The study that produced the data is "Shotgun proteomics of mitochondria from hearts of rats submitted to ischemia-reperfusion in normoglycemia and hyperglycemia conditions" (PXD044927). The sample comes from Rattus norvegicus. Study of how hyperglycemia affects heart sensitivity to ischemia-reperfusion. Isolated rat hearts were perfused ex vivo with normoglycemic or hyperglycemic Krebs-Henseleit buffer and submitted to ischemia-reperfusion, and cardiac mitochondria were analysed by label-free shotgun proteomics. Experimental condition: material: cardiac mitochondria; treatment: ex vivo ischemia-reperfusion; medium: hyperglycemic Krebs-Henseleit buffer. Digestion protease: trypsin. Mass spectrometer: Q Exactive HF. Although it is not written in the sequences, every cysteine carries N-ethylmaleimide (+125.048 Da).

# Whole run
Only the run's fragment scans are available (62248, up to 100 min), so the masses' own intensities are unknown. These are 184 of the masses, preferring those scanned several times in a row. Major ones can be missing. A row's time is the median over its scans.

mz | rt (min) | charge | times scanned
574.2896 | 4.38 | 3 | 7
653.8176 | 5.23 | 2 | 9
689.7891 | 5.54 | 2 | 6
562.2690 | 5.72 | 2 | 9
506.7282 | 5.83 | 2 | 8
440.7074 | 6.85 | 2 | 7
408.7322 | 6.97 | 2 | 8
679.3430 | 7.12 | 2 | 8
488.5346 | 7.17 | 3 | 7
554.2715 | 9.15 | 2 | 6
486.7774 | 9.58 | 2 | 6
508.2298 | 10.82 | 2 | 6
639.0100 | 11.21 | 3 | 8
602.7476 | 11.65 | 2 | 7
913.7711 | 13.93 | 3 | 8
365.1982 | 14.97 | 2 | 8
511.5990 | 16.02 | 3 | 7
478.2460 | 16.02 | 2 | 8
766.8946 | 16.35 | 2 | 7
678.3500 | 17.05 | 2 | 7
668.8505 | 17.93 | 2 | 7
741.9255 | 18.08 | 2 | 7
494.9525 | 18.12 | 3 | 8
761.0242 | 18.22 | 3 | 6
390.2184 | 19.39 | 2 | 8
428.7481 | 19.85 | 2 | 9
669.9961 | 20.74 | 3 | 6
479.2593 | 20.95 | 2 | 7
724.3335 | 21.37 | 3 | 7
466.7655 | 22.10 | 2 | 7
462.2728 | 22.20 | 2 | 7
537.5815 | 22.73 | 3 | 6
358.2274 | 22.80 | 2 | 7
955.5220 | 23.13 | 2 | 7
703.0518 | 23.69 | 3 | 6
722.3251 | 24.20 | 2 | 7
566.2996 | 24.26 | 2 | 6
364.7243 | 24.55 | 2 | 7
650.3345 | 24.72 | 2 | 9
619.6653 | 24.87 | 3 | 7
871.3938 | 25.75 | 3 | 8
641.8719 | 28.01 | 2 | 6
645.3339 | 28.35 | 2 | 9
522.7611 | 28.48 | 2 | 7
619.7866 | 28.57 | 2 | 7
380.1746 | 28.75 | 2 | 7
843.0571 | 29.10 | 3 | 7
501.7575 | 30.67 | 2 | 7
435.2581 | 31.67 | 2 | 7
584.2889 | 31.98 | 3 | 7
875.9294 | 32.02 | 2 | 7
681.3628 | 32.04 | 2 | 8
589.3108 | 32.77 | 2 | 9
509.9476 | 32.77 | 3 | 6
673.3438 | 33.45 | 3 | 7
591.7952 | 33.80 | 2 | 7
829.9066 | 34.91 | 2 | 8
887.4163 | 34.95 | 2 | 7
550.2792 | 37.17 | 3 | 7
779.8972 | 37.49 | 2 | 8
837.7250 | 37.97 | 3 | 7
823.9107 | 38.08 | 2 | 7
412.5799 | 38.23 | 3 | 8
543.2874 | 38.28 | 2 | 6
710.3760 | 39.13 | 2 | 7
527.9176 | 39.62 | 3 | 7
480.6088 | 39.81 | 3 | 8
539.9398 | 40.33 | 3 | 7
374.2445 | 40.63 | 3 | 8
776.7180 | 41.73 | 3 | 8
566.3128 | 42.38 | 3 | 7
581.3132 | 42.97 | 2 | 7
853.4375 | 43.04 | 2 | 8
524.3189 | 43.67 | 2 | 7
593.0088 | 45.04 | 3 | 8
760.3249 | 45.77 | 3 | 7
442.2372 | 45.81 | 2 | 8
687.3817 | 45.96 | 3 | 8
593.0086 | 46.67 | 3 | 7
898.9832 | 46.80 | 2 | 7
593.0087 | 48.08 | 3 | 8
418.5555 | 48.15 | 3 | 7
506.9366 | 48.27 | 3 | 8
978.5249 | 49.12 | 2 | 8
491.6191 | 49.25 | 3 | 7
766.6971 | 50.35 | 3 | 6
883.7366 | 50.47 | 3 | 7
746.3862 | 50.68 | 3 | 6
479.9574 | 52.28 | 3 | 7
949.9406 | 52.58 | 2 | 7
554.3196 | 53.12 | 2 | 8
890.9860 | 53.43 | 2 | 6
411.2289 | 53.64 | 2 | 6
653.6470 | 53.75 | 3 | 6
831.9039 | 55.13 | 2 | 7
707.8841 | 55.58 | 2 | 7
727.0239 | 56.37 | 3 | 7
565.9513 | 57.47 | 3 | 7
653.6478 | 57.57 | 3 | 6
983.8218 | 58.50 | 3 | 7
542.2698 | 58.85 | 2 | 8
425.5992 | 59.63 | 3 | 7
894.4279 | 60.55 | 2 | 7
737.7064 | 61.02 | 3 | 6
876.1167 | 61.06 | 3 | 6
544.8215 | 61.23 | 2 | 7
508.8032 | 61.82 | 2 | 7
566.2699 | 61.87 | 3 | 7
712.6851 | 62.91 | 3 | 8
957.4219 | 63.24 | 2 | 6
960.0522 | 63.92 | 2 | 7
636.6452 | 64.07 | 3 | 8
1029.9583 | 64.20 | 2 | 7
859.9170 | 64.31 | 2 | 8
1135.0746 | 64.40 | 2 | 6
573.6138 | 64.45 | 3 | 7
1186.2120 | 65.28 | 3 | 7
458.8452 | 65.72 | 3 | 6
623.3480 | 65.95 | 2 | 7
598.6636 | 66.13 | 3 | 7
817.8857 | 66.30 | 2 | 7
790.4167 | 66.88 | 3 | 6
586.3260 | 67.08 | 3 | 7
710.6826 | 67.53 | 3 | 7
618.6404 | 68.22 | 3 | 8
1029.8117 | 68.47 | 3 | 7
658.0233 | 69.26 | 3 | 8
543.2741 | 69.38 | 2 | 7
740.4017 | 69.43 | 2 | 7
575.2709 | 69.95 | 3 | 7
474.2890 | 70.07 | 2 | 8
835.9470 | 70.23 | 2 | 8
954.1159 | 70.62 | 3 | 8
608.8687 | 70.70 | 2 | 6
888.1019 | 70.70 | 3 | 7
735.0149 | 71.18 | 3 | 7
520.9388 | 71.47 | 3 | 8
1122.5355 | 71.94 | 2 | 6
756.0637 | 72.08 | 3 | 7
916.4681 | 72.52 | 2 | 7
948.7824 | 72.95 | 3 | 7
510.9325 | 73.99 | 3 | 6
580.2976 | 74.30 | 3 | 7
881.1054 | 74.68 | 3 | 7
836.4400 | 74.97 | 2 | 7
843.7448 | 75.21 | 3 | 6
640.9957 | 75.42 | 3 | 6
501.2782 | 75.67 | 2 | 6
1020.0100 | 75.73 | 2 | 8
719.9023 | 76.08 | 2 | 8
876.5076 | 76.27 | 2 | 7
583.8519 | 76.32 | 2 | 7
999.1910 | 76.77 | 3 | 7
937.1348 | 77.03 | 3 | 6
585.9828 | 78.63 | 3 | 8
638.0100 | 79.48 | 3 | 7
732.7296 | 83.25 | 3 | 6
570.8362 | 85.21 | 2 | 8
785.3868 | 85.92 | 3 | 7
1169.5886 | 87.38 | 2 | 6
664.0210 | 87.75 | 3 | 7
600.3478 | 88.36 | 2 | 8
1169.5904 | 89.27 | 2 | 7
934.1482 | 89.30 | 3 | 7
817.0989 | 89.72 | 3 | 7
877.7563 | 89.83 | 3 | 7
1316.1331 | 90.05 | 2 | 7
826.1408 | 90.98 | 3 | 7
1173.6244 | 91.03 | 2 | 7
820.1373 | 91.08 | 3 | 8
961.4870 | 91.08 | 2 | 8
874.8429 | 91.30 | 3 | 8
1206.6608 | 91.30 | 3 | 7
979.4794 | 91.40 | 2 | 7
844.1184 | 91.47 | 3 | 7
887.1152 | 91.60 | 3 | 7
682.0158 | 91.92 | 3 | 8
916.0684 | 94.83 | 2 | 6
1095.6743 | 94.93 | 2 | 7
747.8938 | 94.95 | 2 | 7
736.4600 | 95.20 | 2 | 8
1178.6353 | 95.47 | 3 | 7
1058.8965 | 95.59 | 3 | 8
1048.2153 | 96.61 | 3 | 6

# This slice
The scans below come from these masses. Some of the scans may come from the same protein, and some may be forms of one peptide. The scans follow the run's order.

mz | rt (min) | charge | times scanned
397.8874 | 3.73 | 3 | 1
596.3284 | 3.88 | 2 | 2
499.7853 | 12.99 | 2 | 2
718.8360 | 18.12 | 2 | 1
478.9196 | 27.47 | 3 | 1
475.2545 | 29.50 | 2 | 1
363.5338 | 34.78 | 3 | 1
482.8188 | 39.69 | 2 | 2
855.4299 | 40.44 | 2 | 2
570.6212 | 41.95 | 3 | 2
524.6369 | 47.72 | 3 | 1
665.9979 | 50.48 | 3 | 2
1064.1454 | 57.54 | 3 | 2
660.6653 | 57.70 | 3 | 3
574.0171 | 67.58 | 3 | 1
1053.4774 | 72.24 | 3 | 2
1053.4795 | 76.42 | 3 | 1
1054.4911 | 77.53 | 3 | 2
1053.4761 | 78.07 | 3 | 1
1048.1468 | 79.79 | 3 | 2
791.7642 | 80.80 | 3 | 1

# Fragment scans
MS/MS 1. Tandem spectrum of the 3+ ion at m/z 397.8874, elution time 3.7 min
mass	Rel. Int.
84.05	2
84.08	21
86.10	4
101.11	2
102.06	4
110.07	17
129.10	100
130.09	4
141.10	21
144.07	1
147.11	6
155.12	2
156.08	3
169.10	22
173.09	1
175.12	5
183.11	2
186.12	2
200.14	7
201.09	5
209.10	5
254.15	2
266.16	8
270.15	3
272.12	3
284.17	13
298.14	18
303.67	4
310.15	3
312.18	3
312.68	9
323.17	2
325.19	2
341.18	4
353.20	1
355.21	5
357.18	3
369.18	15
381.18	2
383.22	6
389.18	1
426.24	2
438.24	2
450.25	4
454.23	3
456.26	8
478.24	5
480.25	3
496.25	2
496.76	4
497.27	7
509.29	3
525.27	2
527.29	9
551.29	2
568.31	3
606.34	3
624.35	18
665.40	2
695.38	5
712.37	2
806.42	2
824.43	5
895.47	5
Candidate sequences: {"AKPAEAPATAHK": 0.99}
Assignments: 84.05 [Imm-E-H2O] | 84.08 [Imm-K-NH3] | 101.11 [Imm-K] | 102.06 [Imm-E] | 110.07 [Imm-H] | 129.10 [y1-H2O] | 130.09 [y1-NH3] | 147.11 [y1] | 183.11 [b2-NH3] | 200.14 [b2] | 266.16 [y2-H2O] | 270.15 [int PAT] | 272.12 [int AEA] | 284.17 [y2] | 298.14 [int PAE] | 303.67 [y6-H2O++] | 310.15 [int TAH] | 312.68 [y6++] | 341.18 [int APAT] | 355.21 [y3] | 369.18 [int PAEA] | 426.24 [int KPAE] | 438.24 [y4-H2O] | 456.26 [y4] | 478.24 [int PATAH] | 480.25 [b5-NH3] | 496.76 [y10++] | 497.27 [b5] | 509.29 [y5-H2O] | 527.29 [y5] | 551.29 [b6-NH3] | 568.31 [b6] | 606.34 [y6-H2O] | 624.35 [y6] | 695.38 [y7] | 806.42 [y8-H2O] | 824.43 [y8] | 895.47 [y9]

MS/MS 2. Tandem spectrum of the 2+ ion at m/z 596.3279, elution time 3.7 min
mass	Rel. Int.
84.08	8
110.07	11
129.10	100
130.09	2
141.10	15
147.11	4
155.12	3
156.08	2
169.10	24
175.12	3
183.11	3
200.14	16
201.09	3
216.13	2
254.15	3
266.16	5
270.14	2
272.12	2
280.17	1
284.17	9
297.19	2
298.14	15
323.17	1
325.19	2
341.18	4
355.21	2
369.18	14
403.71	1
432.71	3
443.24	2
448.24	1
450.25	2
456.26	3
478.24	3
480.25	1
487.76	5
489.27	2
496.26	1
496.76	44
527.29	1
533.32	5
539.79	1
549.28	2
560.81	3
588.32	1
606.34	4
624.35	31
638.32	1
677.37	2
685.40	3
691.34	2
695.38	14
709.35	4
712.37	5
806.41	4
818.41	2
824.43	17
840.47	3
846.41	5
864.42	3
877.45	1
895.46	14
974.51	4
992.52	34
The same neutral mass as scan 1, in a different charge state and at about the same time. The peaks in common include that scan's y3, y4, y5, y6, y7, y8, y9 and y10++.
Candidate sequences: {"AKPAEAPATAHK": 0.99}
Assignments: 84.08 [Imm-K-NH3] | 110.07 [Imm-H] | 129.10 [y1-H2O] | 130.09 [y1-NH3] | 141.10 [int PA-CO] | 147.11 [y1] | 169.10 [int PA] | 183.11 [b2-NH3] | 200.14 [b2] | 201.09 [int AE] | 266.16 [y2-H2O] | 270.14 [int PAT] | 272.12 [int AEA] | 280.17 [b3-NH3] | 284.17 [y2] | 297.19 [b3] | 298.14 [int PAE] | 341.18 [int APAT] | 355.21 [y3] | 369.18 [int PAEA] | 403.71 [y8-H2O++] | 448.24 [y9++] | 456.26 [y4] | 478.24 [int PATAH] | 487.76 [y10-H2O++] | 496.76 [y10++] | 527.29 [y5] | 560.81 [y11++] | 606.34 [y6-H2O] | 624.35 [y6] | 677.37 [y7-H2O] | 695.38 [y7] | 806.41 [y8-H2O] | 824.43 [y8] | 877.45 [y9-H2O] | 895.46 [y9] | 974.51 [y10-H2O] | 992.52 [y10]

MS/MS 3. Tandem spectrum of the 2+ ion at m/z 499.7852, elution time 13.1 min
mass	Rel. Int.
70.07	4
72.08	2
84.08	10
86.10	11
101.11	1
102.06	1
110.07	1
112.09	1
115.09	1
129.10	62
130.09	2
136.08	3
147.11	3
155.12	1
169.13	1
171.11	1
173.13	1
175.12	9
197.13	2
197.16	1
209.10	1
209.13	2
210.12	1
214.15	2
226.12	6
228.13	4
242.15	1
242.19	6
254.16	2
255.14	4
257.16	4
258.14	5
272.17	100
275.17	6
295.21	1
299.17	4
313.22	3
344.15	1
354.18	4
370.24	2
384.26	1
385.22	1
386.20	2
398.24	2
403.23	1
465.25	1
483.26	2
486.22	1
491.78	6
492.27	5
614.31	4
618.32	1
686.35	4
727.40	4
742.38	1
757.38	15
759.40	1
Candidate sequences: {"IKAAVEDPR": 0.99}
Assignments: 70.07 [Imm-P] | 72.08 [Imm-V] | 84.08 [Imm-K-NH3] | 86.10 [Imm-L/I] | 101.11 [Imm-K] | 102.06 [Imm-E] | 112.09 [Imm-R-NH3] | 171.11 [int AV] | 175.12 [y1] | 242.15 [int AAV] | 242.19 [b2] | 254.16 [y2-H2O] | 255.14 [y2-NH3] | 272.17 [y2] | 295.21 [b3-H2O] | 313.22 [b3] | 344.15 [int VED] | 370.24 [int KAAV] | 384.26 [b4] | 686.35 [y6] | 727.40 [b7] | 757.38 [y7]

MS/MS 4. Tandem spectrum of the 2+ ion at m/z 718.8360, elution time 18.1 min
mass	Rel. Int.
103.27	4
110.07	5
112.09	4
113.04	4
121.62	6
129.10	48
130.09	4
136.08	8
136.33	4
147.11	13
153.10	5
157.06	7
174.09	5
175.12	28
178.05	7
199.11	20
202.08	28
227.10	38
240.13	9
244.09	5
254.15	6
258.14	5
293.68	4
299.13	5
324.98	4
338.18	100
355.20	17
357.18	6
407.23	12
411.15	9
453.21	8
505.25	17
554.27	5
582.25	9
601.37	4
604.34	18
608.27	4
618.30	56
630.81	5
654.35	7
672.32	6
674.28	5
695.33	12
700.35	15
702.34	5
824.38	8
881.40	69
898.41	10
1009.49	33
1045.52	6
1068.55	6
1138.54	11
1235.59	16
Candidate sequences: {"SNPEKGEIEDYR": 0.99}
Assignments: 112.09 [Imm-R-NH3] | 136.08 [Imm-Y] | 174.09 [a2] | 175.12 [y1] | 199.11 [int PE-CO] | 202.08 [b2] | 227.10 [int PE] | 240.13 [int EK-H2O] | 258.14 [int EK] | 299.13 [b3] | 338.18 [y2] | 355.20 [int PEK] | 411.15 [b4-NH3] | 453.21 [y3] | 505.25 [y8++] | 582.25 [y4] | 618.30 [y10++] | 654.35 [int PEKGEI] | 695.33 [y5] | 824.38 [y6] | 881.40 [y7] | 1009.49 [y8] | 1138.54 [y9] | 1235.59 [y10]

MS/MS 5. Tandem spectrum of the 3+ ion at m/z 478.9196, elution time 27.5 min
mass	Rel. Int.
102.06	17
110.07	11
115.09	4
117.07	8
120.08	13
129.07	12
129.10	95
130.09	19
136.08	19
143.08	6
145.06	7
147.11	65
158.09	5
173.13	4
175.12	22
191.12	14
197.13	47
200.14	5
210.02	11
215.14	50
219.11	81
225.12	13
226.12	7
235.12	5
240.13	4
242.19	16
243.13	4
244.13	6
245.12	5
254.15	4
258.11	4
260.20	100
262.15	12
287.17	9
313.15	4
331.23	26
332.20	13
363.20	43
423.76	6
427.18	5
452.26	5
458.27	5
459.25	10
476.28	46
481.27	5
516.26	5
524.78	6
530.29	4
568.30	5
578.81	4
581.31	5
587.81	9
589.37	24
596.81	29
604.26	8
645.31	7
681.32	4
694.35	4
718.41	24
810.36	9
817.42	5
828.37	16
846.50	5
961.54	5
Candidate sequences: {"EIGSSDKEILTSR": 0.99}
Assignments: 102.06 [a1] | 158.09 [y1-NH3] | 175.12 [y1] | 215.14 [a2] | 225.12 [b2-H2O] | 243.13 [b2] | 245.12 [y2-NH3] | 262.15 [y2] | 363.20 [y3] | 423.76 [y7++] | 458.27 [y4-H2O] | 459.25 [y4-NH3] | 476.28 [y4] | 481.27 [y8++] | 524.78 [y9++] | 568.30 [y10++] | 587.81 [y11-H2O++] | 589.37 [y5] | 596.81 [y11++] | 718.41 [y6] | 828.37 [b8-H2O] | 846.50 [y7] | 961.54 [y8]

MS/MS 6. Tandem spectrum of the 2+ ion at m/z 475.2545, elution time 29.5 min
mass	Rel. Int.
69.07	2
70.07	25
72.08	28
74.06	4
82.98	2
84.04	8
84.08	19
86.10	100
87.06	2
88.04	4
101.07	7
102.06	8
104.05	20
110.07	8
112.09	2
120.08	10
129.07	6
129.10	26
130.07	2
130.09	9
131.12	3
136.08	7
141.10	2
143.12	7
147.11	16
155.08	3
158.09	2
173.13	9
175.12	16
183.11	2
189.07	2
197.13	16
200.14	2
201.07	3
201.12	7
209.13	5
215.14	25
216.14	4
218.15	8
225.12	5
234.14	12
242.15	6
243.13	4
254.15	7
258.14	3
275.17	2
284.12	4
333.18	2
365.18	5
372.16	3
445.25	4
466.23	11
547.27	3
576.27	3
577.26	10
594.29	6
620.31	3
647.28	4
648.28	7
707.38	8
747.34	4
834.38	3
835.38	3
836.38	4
Candidate sequences: {"EILQTMSK": 0.99}
Assignments: 74.06 [Imm-T] | 84.04 [Imm-E-H2O] | 84.08 [Imm-K-NH3] | 86.10 [Imm-L/I] | 101.07 [Imm-Q] | 102.06 [a1] | 104.05 [Imm-M] | 129.10 [y1-H2O] | 130.09 [y1-NH3] | 147.11 [y1] | 215.14 [a2] | 225.12 [b2-H2O] | 234.14 [y2] | 242.15 [int LQ] | 243.13 [b2] | 365.18 [y3] | 466.23 [y4] | 577.26 [y5-NH3] | 594.29 [y5] | 707.38 [y6]

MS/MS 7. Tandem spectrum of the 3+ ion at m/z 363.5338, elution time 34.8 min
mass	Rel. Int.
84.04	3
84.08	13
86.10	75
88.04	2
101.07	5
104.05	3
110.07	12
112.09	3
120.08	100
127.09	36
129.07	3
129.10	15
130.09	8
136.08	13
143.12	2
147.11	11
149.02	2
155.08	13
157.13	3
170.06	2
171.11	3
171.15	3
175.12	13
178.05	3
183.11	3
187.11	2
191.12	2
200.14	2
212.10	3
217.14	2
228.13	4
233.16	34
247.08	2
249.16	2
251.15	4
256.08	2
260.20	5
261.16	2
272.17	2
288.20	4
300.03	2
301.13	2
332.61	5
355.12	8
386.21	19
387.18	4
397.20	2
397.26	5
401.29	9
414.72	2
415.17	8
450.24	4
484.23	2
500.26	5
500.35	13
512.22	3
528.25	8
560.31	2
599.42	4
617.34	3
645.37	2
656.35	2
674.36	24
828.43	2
Candidate sequences: {"FIGPGGYHLK": 0.99}
Assignments: 84.08 [Imm-K-NH3] | 86.10 [Imm-L/I] | 110.07 [Imm-H] | 120.08 [Imm-F] | 127.09 [int GP-CO] | 129.10 [y1-H2O] | 130.09 [y1-NH3] | 136.08 [Imm-Y] | 143.12 [int IG-CO] | 147.11 [y1] | 155.08 [int GP] | 171.11 [int IG] | 212.10 [int GPG] | 233.16 [a2] | 251.15 [int HL] | 260.20 [y2] | 261.16 [b2] | 301.13 [int YH] | 386.21 [y7++] | 397.26 [y3] | 414.72 [y8++] | 415.17 [int GGYH] | 512.22 [int PGGYH] | 560.31 [y4] | 617.34 [y5] | 674.36 [y6] | 828.43 [y8]
Probably co-isolated: GAVVILR [z=2] - 129.07 [b2] | 175.12 [y1] | 228.13 [b3] | 288.20 [y2] | 401.29 [y3] | 500.35 [y4] | 599.42 [y5]

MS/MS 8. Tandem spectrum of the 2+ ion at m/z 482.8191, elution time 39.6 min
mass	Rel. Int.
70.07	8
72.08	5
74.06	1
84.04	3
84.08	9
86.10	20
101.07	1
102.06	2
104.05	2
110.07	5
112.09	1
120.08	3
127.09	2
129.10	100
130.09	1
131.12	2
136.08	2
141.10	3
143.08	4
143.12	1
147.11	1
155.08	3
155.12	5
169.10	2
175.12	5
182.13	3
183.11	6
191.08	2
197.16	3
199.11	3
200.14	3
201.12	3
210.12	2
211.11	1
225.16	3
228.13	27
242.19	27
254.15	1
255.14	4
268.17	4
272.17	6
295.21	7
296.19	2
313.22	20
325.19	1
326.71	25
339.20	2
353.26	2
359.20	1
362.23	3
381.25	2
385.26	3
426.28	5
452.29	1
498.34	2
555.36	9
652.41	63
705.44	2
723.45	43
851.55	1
Candidate sequences: unassigned

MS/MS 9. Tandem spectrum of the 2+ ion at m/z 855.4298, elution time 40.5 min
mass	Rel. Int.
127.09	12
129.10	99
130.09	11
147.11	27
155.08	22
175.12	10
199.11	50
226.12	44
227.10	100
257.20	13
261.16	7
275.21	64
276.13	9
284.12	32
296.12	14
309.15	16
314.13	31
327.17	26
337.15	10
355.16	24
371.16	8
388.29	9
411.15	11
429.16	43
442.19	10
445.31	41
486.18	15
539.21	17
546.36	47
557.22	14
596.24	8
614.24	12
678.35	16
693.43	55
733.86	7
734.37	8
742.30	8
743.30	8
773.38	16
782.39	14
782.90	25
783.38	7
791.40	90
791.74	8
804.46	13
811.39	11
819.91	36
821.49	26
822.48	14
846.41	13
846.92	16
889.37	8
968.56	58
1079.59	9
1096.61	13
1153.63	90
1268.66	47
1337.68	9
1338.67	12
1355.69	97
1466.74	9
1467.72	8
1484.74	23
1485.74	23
Candidate sequences: {"AGPESDGQFQFTGIKK": 0.99}
Assignments: 127.09 [int GP-CO] | 129.10 [y1-H2O] | 130.09 [y1-NH3] | 147.11 [y1] | 155.08 [int GP] | 199.11 [int PE-CO] | 226.12 [b3] | 227.10 [int PE] | 257.20 [y2-H2O] | 275.21 [y2] | 276.13 [int QF] | 284.12 [int GPE] | 296.12 [int PES-H2O] | 314.13 [int PES] | 327.17 [a4] | 337.15 [b4-H2O] | 355.16 [b4] | 371.16 [int GPES] | 388.29 [y3] | 429.16 [int PESD] | 442.19 [b5] | 445.31 [y4] | 486.18 [int PESDG] | 539.21 [b6-H2O] | 546.36 [y5] | 557.22 [b6] | 614.24 [b7] | 678.35 [y12++] | 693.43 [y6] | 733.86 [y13-H2O++] | 734.37 [y13-H2O++ isotope] | 742.30 [b8] | 791.40 [y14++] | 804.46 [y7-NH3] | 811.39 [y15-NH3++] | 819.91 [y15++] | 821.49 [y7] | 846.41 [p-H2O++] | 846.92 [p-NH3++] | 889.37 [b9] | 968.56 [y8] | 1079.59 [y9-NH3] | 1096.61 [y9] | 1153.63 [y10] | 1268.66 [y11] | 1337.68 [y12-H2O] | 1338.67 [y12-NH3] | 1355.69 [y12] | 1467.72 [y13-NH3] | 1484.74 [y13] | 1485.74 [y13 isotope]

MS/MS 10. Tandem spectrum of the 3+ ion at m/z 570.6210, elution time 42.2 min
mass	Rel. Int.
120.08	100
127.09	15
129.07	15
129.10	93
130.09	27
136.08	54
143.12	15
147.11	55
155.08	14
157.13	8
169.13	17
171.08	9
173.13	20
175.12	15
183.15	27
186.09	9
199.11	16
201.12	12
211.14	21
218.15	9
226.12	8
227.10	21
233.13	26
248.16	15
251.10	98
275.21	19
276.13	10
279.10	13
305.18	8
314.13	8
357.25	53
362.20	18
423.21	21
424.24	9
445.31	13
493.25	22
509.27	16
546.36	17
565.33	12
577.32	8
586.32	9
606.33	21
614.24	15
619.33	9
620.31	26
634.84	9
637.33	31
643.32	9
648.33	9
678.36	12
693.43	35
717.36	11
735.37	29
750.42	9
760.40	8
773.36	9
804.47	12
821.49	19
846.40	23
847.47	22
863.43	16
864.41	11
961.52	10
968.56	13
Same neutral mass as scan 9, at another charge, but 2 min later. Recurring here: that scan's y1, y2, y4, y5, y6, y7, y8 and y12++.
Candidate sequences: {"AGPESDGQFQFTGIKK": 0.99}
Assignments: 120.08 [Imm-F] | 129.07 [b2] | 129.10 [y1-H2O] | 130.09 [y1-NH3] | 147.11 [y1] | 226.12 [b3] | 275.21 [y2] | 314.13 [int PES] | 445.31 [y4] | 546.36 [y5] | 577.32 [y10++] | 614.24 [b7] | 634.84 [y11++] | 678.36 [y12++] | 693.43 [y6] | 804.47 [y7-NH3] | 821.49 [y7] | 968.56 [y8]

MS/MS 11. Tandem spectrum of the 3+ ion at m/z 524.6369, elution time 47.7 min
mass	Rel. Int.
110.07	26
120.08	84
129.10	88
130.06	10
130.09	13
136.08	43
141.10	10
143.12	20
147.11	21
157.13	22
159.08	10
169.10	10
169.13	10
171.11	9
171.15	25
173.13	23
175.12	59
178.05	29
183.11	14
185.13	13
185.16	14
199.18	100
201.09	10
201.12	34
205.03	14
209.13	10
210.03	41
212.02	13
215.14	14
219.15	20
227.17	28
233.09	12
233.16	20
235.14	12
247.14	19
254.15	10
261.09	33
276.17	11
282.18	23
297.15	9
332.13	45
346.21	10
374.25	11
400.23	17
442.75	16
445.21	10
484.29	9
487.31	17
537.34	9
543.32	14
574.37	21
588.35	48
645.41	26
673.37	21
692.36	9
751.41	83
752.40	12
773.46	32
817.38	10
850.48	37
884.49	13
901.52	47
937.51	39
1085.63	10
Candidate sequences: {"IIMEAIQQATVAKR": 0.99}
Assignments: 175.12 [y1] | 199.18 [a2] | 227.17 [b2] | 332.13 [int MEA] | 374.25 [y3] | 442.75 [y8-NH3++] | 445.21 [int IMEA] | 543.32 [y10++] | 574.37 [y5] | 645.41 [y6] | 673.37 [y12++] | 773.46 [y7] | 884.49 [y8-NH3] | 901.52 [y8] | 1085.63 [y10]

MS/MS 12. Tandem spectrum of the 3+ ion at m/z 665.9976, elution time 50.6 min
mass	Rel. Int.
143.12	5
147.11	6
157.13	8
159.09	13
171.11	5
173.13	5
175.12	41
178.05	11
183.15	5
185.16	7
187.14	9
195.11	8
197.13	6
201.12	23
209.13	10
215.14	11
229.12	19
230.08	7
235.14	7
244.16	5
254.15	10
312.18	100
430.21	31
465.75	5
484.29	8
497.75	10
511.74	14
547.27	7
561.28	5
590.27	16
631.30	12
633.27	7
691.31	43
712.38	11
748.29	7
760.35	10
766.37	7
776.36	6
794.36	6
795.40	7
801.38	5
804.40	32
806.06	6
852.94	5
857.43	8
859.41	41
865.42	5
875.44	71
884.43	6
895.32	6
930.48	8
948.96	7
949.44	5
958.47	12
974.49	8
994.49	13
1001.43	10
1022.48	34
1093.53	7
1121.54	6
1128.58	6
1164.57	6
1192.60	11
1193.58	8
Candidate sequences: {"VEVRPMM(ox)YVALTYDHR": 0.90, "VEVRPM(ox)MYVALTYDHR": 0.10}
Same sequence; the site is what is uncertain.
Assignments (top candidate): 143.12 [int VA-CO] | 171.11 [int VA] | 175.12 [y1] | 187.14 [int LT-CO] | 197.13 [int LT-H2O] | 201.12 [a2] | 215.14 [int LT] | 229.12 [b2] | 312.18 [y2] | 430.21 [b7++] | 484.29 [b4] | 511.74 [b8++] | 561.28 [b9++] | 590.27 [y4] | 691.31 [y5] | 712.38 [b6] | 804.40 [y6] | 857.43 [y7-H2O] | 859.41 [b7] | 875.44 [y7] | 884.43 [y14++] | 948.96 [y15++] | 958.47 [b8-CH4SO] | 994.49 [a8] | 1022.48 [b8] | 1121.54 [b9] | 1128.58 [b10-CH4SO]

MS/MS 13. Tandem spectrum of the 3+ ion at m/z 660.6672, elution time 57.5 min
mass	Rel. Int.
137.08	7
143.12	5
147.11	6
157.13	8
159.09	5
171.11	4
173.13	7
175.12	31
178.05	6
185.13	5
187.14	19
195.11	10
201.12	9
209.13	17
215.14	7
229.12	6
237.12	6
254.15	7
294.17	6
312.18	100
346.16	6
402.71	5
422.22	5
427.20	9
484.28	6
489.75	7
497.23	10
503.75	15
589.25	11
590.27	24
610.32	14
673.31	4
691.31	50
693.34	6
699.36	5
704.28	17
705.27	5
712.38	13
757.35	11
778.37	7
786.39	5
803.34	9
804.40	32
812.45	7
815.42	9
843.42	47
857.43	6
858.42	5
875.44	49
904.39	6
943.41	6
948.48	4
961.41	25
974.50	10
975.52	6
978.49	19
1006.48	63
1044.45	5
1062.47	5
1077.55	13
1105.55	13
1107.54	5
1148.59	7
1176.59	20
Compared with scan 12, the neutral mass is about 15.99 Da lighter. Shared peaks include that scan's b4, b6, y1, y2, y4, y5, y6 and y7. Shifted by that mass, divided by the ion's charge: that scan's b7 to 843.42, b7++ to 422.22, b8 to 1006.48, b8++ to 503.75, b9 to 1105.55.
Candidate sequences: {"VEVRPMMYVALTYDHR": 0.99}
Assignments: 143.12 [int VA-CO] | 157.13 [int AL-CO] | 171.11 [int VA] | 175.12 [y1] | 185.13 [int AL] | 187.14 [int LT-CO] | 201.12 [a2] | 215.14 [int LT] | 229.12 [b2] | 294.17 [y2-H2O] | 312.18 [y2] | 346.16 [y5++] | 402.71 [y6++] | 422.22 [b7++] | 427.20 [y3] | 484.28 [b4] | 503.75 [b8++] | 590.27 [y4] | 673.31 [y5-H2O] | 691.31 [y5] | 712.38 [b6] | 786.39 [y6-H2O] | 804.40 [y6] | 815.42 [a7] | 843.42 [b7] | 857.43 [y7-H2O] | 875.44 [y7] | 974.50 [y8] | 978.49 [a8] | 1006.48 [b8] | 1077.55 [a9] | 1105.55 [b9] | 1148.59 [a10] | 1176.59 [b10]

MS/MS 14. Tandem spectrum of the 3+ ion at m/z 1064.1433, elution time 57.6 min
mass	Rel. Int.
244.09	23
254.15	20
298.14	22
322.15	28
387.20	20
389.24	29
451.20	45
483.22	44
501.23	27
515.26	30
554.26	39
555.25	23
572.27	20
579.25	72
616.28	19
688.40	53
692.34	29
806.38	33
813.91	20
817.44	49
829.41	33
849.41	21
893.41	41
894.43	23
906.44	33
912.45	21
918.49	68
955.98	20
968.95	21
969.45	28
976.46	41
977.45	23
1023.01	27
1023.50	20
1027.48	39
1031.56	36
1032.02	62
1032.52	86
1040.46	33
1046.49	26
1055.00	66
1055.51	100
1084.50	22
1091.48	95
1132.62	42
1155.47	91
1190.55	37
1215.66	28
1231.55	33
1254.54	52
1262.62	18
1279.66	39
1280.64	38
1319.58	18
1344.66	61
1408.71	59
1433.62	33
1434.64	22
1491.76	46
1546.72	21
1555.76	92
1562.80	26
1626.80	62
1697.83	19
Candidate sequences: {"LKEAQNTCAM(ox)LTTFNEVDM(diox)SNIQEMR": 0.20, "LKEAQNTCAM(ox)LTTFNEVDMSNIQEM(diox)R": 0.15, "LKEAQNTCAMLTTFNEVDM(diox)SNIQEM(ox)R": 0.05}
Same sequence; the site is what is uncertain.
Assignments (top candidate): 616.28 [b10++] | 968.95 [b16++] | 969.45 [b16++ isotope] | 1040.46 [y8] | 1084.50 [b9] | 1155.47 [y9] | 1231.55 [b10] | 1254.54 [y10] | 1434.64 [b24-NH3++] | 1546.72 [b13]

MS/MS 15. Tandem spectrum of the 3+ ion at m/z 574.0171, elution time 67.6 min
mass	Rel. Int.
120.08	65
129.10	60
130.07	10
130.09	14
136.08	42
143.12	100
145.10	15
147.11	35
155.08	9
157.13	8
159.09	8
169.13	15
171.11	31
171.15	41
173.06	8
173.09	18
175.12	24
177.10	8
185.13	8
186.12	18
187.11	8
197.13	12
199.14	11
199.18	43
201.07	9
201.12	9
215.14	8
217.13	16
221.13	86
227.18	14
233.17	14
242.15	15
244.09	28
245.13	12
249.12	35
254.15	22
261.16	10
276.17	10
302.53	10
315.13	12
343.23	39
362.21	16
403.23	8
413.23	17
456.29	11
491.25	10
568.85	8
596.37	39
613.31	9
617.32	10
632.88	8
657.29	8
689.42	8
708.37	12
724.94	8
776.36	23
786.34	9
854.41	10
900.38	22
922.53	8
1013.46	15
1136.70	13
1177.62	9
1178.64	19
Candidate sequences: {"GITALQADIKLPGVPVK": 0.99}
Assignments: 129.10 [y1-H2O] | 130.09 [y1-NH3] | 143.12 [a2] | 147.11 [y1] | 171.11 [b2] | 254.15 [b3-H2O] | 315.13 [int QAD] | 343.23 [y3] | 568.85 [y11++] | 596.37 [y6] | 632.88 [y12++] | 689.42 [y13++] | 724.94 [y14++] | 1136.70 [y11]

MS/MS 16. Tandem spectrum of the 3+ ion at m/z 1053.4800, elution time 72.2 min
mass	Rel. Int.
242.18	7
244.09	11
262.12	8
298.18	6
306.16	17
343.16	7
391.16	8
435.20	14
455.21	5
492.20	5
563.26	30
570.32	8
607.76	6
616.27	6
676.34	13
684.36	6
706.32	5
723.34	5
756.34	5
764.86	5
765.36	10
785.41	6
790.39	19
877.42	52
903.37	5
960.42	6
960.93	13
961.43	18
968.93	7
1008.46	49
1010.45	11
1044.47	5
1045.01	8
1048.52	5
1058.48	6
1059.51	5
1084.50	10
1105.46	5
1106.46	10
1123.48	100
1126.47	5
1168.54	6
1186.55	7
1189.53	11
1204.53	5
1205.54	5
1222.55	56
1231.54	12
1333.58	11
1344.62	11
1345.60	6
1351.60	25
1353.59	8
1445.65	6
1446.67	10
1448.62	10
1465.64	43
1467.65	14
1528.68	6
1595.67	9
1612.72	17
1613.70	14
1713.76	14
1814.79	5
Candidate sequences: {"LKEAQNTCAM(ox)LTTFNEVDMSNIQEMR": 0.99}
Assignments: 242.18 [b2] | 244.09 [int NE] | 262.12 [int FN] | 306.16 [y2] | 343.16 [int NEV] | 391.16 [int FNE] | 435.20 [y3] | 492.20 [int TFNE] | 563.26 [y4] | 570.32 [b5] | 607.76 [b10-NH3++] | 616.27 [b10++] | 676.34 [y5] | 684.36 [b6] | 723.34 [b12++] | 764.86 [b13-H2O++] | 765.36 [b13-NH3++] | 785.41 [b7] | 790.39 [y6] | 877.42 [y7] | 960.42 [b16-NH3++] | 960.93 [b16-NH3++ isotope] | 961.43 [b16-NH3++ 2nd isotope] | 968.93 [b16++] | 1008.46 [y8] | 1084.50 [b9] | 1105.46 [y9-H2O] | 1106.46 [y9-NH3] | 1123.48 [y9] | 1204.53 [y10-H2O] | 1205.54 [y10-NH3] | 1222.55 [y10] | 1231.54 [b10] | 1333.58 [y11-H2O] | 1344.62 [b11] | 1351.60 [y11] | 1353.59 [b23-H2O++] | 1445.65 [b12] | 1446.67 [b12 isotope] | 1448.62 [y12-NH3] | 1465.64 [y12] | 1528.68 [b13-H2O] | 1595.67 [y13-NH3] | 1612.72 [y13] | 1713.76 [y14] | 1814.79 [y15]

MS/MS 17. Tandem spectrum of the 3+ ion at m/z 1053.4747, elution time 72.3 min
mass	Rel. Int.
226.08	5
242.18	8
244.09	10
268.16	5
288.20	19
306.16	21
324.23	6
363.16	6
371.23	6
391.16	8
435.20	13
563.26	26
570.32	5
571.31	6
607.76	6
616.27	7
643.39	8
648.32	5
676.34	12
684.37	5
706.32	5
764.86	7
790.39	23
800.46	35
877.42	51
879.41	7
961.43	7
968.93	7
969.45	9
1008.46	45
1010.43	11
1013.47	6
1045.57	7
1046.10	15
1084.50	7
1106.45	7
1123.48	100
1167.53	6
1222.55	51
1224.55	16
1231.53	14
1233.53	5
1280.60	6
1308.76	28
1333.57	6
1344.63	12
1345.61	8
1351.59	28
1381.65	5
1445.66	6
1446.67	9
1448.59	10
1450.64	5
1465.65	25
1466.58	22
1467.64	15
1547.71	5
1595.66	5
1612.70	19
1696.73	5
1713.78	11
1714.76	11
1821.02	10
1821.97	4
Same precursor as scan 16 and at about the same time. Shared peaks include that scan's y7, y8, y9, y10, y11, y12, y13 and y14.
Candidate sequences: {"LKEAQNTCAM(ox)LTTFNEVDMSNIQEMR": 0.90}
Assignments: 226.08 [int NE-H2O] | 242.18 [b2] | 244.09 [int NE] | 306.16 [y2] | 363.16 [int TFN] | 371.23 [b3] | 391.16 [int FNE] | 435.20 [y3] | 563.26 [y4] | 570.32 [b5] | 607.76 [b10-NH3++] | 616.27 [b10++] | 676.34 [y5] | 684.37 [b6] | 764.86 [b13-H2O++] | 790.39 [y6] | 877.42 [y7] | 968.93 [b16++] | 1008.46 [y8] | 1013.47 [b8] | 1084.50 [b9] | 1106.45 [y9-NH3] | 1123.48 [y9] | 1222.55 [y10] | 1231.53 [b10] | 1233.53 [b21-NH3++] | 1333.57 [y11-H2O] | 1344.63 [b11] | 1351.59 [y11] | 1445.66 [b12] | 1446.67 [b12 isotope] | 1448.59 [y12-NH3] | 1465.65 [y12] | 1595.66 [y13-NH3] | 1612.70 [y13] | 1696.73 [y14-NH3] | 1713.78 [y14]

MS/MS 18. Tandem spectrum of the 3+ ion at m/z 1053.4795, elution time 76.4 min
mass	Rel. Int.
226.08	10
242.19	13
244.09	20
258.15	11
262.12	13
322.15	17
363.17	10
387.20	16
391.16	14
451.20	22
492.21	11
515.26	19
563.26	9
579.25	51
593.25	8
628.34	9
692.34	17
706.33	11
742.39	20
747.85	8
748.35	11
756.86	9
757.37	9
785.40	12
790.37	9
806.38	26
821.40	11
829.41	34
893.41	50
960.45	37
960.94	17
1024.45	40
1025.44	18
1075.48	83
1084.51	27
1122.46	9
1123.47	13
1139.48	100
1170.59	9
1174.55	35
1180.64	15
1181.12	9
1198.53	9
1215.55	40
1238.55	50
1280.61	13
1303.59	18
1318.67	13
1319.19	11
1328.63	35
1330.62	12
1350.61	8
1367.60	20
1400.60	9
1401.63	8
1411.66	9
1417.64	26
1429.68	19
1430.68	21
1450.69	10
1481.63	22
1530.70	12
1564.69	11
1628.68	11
The same precursor as scan 16, but 4 min later. A modification may sit on another residue here, which would move the fragments between the two sites. The peaks in common include that scan's b2, b7 and b9.
Candidate sequences: {"LKEAQNTCAMLTTFNEVDMSNIQEM(ox)R": 0.99}
Assignments: 226.08 [int NE-H2O] | 242.19 [b2] | 244.09 [int NE] | 258.15 [y2-CH4SO] | 262.12 [int FN] | 322.15 [y2] | 363.17 [int TFN] | 387.20 [y3-CH4SO] | 391.16 [int FNE] | 451.20 [y3] | 492.21 [int TFNE] | 515.26 [y4-CH4SO] | 579.25 [y4] | 628.34 [y5-CH4SO] | 692.34 [y5] | 756.86 [b13-H2O++] | 757.37 [b13-H2O++ isotope] | 785.40 [b7] | 806.38 [y6] | 829.41 [y7-CH4SO] | 893.41 [y7] | 960.45 [y8-CH4SO] | 960.94 [b16++] | 1024.45 [y8] | 1075.48 [y9-CH4SO] | 1084.51 [b9] | 1122.46 [y9-NH3] | 1139.48 [y9] | 1174.55 [y10-CH4SO] | 1198.53 [b10-NH3] | 1215.55 [b10] | 1238.55 [y10] | 1303.59 [y11-CH4SO] | 1328.63 [b11] | 1367.60 [y11] | 1411.66 [b12-H2O] | 1417.64 [y12-CH4SO] | 1429.68 [b12] | 1430.68 [b12 isotope] | 1481.63 [y12] | 1530.70 [b13] | 1628.68 [y13]

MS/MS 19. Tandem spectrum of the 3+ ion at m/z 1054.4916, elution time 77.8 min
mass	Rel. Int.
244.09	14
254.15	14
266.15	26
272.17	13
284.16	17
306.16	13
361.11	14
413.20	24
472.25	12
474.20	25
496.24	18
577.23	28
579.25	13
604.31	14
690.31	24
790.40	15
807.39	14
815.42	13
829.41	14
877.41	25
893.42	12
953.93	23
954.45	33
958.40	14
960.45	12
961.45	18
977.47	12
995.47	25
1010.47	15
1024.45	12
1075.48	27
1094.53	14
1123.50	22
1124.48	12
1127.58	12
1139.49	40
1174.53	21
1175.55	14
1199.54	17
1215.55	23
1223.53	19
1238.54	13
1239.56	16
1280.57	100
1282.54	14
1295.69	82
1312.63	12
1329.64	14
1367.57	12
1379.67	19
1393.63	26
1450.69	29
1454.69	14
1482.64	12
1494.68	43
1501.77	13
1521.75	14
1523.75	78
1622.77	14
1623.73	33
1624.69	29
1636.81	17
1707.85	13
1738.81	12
Candidate sequences: {"LKEAQNTCAMLTTFNEVDMSNIQEM(ox)R as its M+3 isotope": 0.65, "LKEAQNTCAMLTTFNEVDM(ox)SNIQEMR as its M+3 isotope": 0.20}
Same sequence; the site is what is uncertain.
Assignments (top candidate): 579.25 [y4] | 829.41 [y7-CH4SO] | 893.42 [y7] | 960.45 [y8-CH4SO] | 961.45 [y8-CH4SO isotope] | 995.47 [b8-H2O] | 1010.47 [b17++] | 1024.45 [y8] | 1075.48 [y9-CH4SO] | 1124.48 [b19-H2O++] | 1139.49 [y9] | 1215.55 [b10] | 1238.54 [y10] | 1367.57 [y11]

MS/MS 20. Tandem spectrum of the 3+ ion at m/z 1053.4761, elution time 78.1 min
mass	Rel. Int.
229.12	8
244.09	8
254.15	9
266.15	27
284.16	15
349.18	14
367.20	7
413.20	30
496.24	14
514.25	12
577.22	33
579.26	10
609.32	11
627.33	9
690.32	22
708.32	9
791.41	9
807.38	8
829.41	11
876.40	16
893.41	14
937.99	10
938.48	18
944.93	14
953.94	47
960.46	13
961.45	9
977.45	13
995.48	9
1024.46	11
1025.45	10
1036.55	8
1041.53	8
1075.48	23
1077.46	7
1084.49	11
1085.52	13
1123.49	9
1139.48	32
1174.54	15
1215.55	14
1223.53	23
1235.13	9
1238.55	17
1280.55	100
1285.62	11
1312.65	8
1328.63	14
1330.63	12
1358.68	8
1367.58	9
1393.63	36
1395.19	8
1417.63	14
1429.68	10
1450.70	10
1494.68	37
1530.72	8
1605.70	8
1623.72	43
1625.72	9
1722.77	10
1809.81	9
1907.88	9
The same precursor as scan 18, but 2 min later. The peaks in common include scan 18's b12, b13, y4, y7, y8, y9, y10 and y11.
Candidate sequences: {"LKEAQNTCAMLTTFNEVDMSNIQEM(ox)R": 0.90}
Assignments: 579.26 [y4] | 876.40 [y7-NH3] | 893.41 [y7] | 960.46 [y8-CH4SO] | 1024.46 [y8] | 1075.48 [y9-CH4SO] | 1084.49 [b9] | 1139.48 [y9] | 1174.54 [y10-CH4SO] | 1215.55 [b10] | 1238.55 [y10] | 1328.63 [b11] | 1367.58 [y11] | 1417.63 [y12-CH4SO] | 1429.68 [b12] | 1530.72 [b13]

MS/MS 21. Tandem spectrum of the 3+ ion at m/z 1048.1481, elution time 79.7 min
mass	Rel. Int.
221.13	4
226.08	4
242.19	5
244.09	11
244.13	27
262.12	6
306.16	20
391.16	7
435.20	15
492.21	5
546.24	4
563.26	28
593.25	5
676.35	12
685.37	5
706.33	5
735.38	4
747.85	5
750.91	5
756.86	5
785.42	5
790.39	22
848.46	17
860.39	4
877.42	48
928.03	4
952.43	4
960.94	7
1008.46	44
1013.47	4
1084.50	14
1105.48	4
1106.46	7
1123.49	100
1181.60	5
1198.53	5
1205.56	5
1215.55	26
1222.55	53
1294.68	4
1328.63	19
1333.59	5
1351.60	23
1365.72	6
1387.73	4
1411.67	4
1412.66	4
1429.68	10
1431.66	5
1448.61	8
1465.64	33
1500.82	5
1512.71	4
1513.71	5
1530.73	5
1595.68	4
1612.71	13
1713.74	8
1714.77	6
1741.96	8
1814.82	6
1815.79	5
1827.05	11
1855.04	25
Relative to scan 17, the neutral mass is about 15.98 Da lighter. Shared peaks include that scan's y6, y7, y8, y9, y10, y11, y12 and y13. Moved by the same mass, divided by the ion's charge: scan 17's b10 to 1215.55, b11 to 1328.63, b12 to 1429.68, b16++ to 960.94.
Candidate sequences: {"LKEAQNTCAMLTTFNEVDMSNIQEMR": 0.99}
Assignments: 226.08 [int NE-H2O] | 242.19 [b2] | 244.09 [int NE] | 262.12 [int FN] | 306.16 [y2] | 391.16 [int FNE] | 435.20 [y3] | 492.21 [int TFNE] | 546.24 [y4-NH3] | 563.26 [y4] | 676.35 [y5] | 706.33 [b12-H2O++] | 756.86 [b13-H2O++] | 785.42 [b7] | 790.39 [y6] | 860.39 [y7-NH3] | 877.42 [y7] | 952.43 [b16-NH3++] | 960.94 [b16++] | 1008.46 [y8] | 1013.47 [b8] | 1084.50 [b9] | 1105.48 [y9-H2O] | 1106.46 [y9-NH3] | 1123.49 [y9] | 1215.55 [b10] | 1222.55 [y10] | 1328.63 [b11] | 1333.59 [y11-H2O] | 1351.60 [y11] | 1411.67 [b12-H2O] | 1412.66 [b12-NH3] | 1429.68 [b12] | 1448.61 [y12-NH3] | 1465.64 [y12] | 1512.71 [b13-H2O] | 1513.71 [b13-NH3] | 1530.73 [b13] | 1595.68 [y13-NH3] | 1612.71 [y13] | 1713.74 [y14]

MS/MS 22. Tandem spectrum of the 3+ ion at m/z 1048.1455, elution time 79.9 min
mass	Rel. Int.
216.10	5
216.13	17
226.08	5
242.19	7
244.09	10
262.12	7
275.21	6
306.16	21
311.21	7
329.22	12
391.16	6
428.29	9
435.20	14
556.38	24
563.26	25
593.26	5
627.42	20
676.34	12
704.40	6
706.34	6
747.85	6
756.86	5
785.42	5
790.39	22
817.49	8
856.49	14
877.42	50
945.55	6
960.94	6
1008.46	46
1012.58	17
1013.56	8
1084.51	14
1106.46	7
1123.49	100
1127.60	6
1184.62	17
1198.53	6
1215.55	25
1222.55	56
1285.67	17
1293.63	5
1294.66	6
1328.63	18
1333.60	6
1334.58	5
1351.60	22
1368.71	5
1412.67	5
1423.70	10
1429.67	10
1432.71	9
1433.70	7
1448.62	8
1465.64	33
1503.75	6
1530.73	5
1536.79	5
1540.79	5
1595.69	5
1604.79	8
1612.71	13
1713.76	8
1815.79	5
The same precursor as scan 21 and at about the same time. Shared peaks include that scan's y7, y8, y9, y10, y11, y12, y13 and y14.
Candidate sequences: {"LKEAQNTCAMLTTFNEVDMSNIQEMR": 0.99}
Assignments: 216.10 [int NT] | 226.08 [int NE-H2O] | 242.19 [b2] | 244.09 [int NE] | 262.12 [int FN] | 306.16 [y2] | 391.16 [int FNE] | 435.20 [y3] | 563.26 [y4] | 676.34 [y5] | 706.34 [b12-H2O++] | 756.86 [b13-H2O++] | 785.42 [b7] | 790.39 [y6] | 877.42 [y7] | 960.94 [b16++] | 1008.46 [y8] | 1084.51 [b9] | 1106.46 [y9-NH3] | 1123.49 [y9] | 1198.53 [b10-NH3] | 1215.55 [b10] | 1222.55 [y10] | 1328.63 [b11] | 1351.60 [y11] | 1429.67 [b12] | 1448.62 [y12-NH3] | 1465.64 [y12] | 1530.73 [b13] | 1595.69 [y13-NH3] | 1612.71 [y13] | 1713.76 [y14]

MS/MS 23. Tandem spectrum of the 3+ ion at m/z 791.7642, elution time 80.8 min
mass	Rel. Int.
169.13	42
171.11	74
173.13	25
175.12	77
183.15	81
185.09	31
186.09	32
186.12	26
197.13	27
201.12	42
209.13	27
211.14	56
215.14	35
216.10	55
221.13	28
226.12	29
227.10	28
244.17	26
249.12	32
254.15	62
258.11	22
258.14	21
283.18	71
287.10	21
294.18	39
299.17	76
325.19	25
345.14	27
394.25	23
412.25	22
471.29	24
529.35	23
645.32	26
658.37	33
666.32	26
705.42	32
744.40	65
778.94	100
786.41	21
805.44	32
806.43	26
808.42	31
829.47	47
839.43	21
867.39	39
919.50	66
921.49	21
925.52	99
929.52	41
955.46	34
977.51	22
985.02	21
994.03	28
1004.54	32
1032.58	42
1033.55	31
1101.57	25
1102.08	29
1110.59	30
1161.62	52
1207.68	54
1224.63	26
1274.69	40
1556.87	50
Candidate sequences: {"AVSQESLTPGKLEINFEQLLR as its M+1 isotope": 0.90, "AVSQ(deam)ESLTPGKLEINFEQLLR": 0.05}
A deamidated peptide is hard to tell from a heavier isotope of the unmodified one.
Assignments (top candidate): 171.11 [b2] | 175.12 [y1] | 258.14 [b3] | 283.18 [int PGK] | 345.14 [int SQE] | 529.35 [y4] | 658.37 [y5] | 778.94 [y13++] | 805.44 [y6] | 829.47 [y14++] | 919.50 [y7] | 929.52 [y16++] | 977.51 [b18-H2O++] | 985.02 [y17-H2O++] | 994.03 [y17++] | 1032.58 [y8] | 1101.57 [y19++] | 1161.62 [y9] | 1274.69 [y10] | 1556.87 [y13]

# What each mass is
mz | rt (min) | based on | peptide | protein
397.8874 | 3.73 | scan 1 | AKPAEAPATAHK | a variant or close relative of Dlst
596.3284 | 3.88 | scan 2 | AKPAEAPATAHK | a variant or close relative of Dlst
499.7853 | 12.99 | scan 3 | IKAAVEDPR | Dlst
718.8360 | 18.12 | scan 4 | SNPEKGEIEDYR | Pnpt1
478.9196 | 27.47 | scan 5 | EIGSSDKEILTSR | Pnpt1
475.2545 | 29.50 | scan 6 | EILQTMSK | Pnpt1
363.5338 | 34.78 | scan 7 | FIGPGGYHLK | Pnpt1
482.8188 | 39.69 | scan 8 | unlabelled | -
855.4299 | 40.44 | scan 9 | AGPESDGQFQFTGIKK | Atp5mk
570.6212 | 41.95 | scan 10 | AGPESDGQFQFTGIKK | Atp5mk
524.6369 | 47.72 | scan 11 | IIMEAIQQATVAKR | Pnpt1
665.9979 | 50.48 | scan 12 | VEVRPMM(ox)YVALTYDHR (site uncertain) | Dlst
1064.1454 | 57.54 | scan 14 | LKEAQNTCAM(ox)LTTFNEVDM(diox)SNIQEMR (only a guess) | Dlst, if the peptide is right
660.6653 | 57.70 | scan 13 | VEVRPMMYVALTYDHR | Dlst
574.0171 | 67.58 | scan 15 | GITALQADIKLPGVPVK | Pnpt1
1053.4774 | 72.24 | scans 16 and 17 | LKEAQNTCAM(ox)LTTFNEVDMSNIQEMR | Dlst
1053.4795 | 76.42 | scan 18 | LKEAQNTCAMLTTFNEVDMSNIQEM(ox)R | Dlst
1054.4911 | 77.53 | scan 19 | LKEAQNTCAMLTTFNEVDMSNIQEM(ox)R as its M+3 isotope (site uncertain) | Dlst
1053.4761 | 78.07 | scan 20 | LKEAQNTCAMLTTFNEVDMSNIQEM(ox)R | Dlst
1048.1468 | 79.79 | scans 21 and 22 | LKEAQNTCAMLTTFNEVDMSNIQEMR | Dlst
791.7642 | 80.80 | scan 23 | AVSQESLTPGKLEINFEQLLR as its M+1 isotope | Nexn

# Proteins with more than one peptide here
- Scans 1, 2, 3, 12, 13, 16, 17, 18, 19, 20, 21 and 22: 4 peptides of Dihydrolipoyllysine-residue succinyltransferase component of 2-oxoglutarate dehydrogenase complex, mitochondrial (Dlst, Q01205) or of its close relatives. Scan 14 may belong here too.
- Scans 4, 5, 6, 7, 11 and 15: 6 peptides of Polyribonucleotide nucleotidyltransferase 1, mitochondrial (Pnpt1, G3V6G7). These scans cover residues 120-132, 517-528, 553-591 and 620-629 of its 784 residues.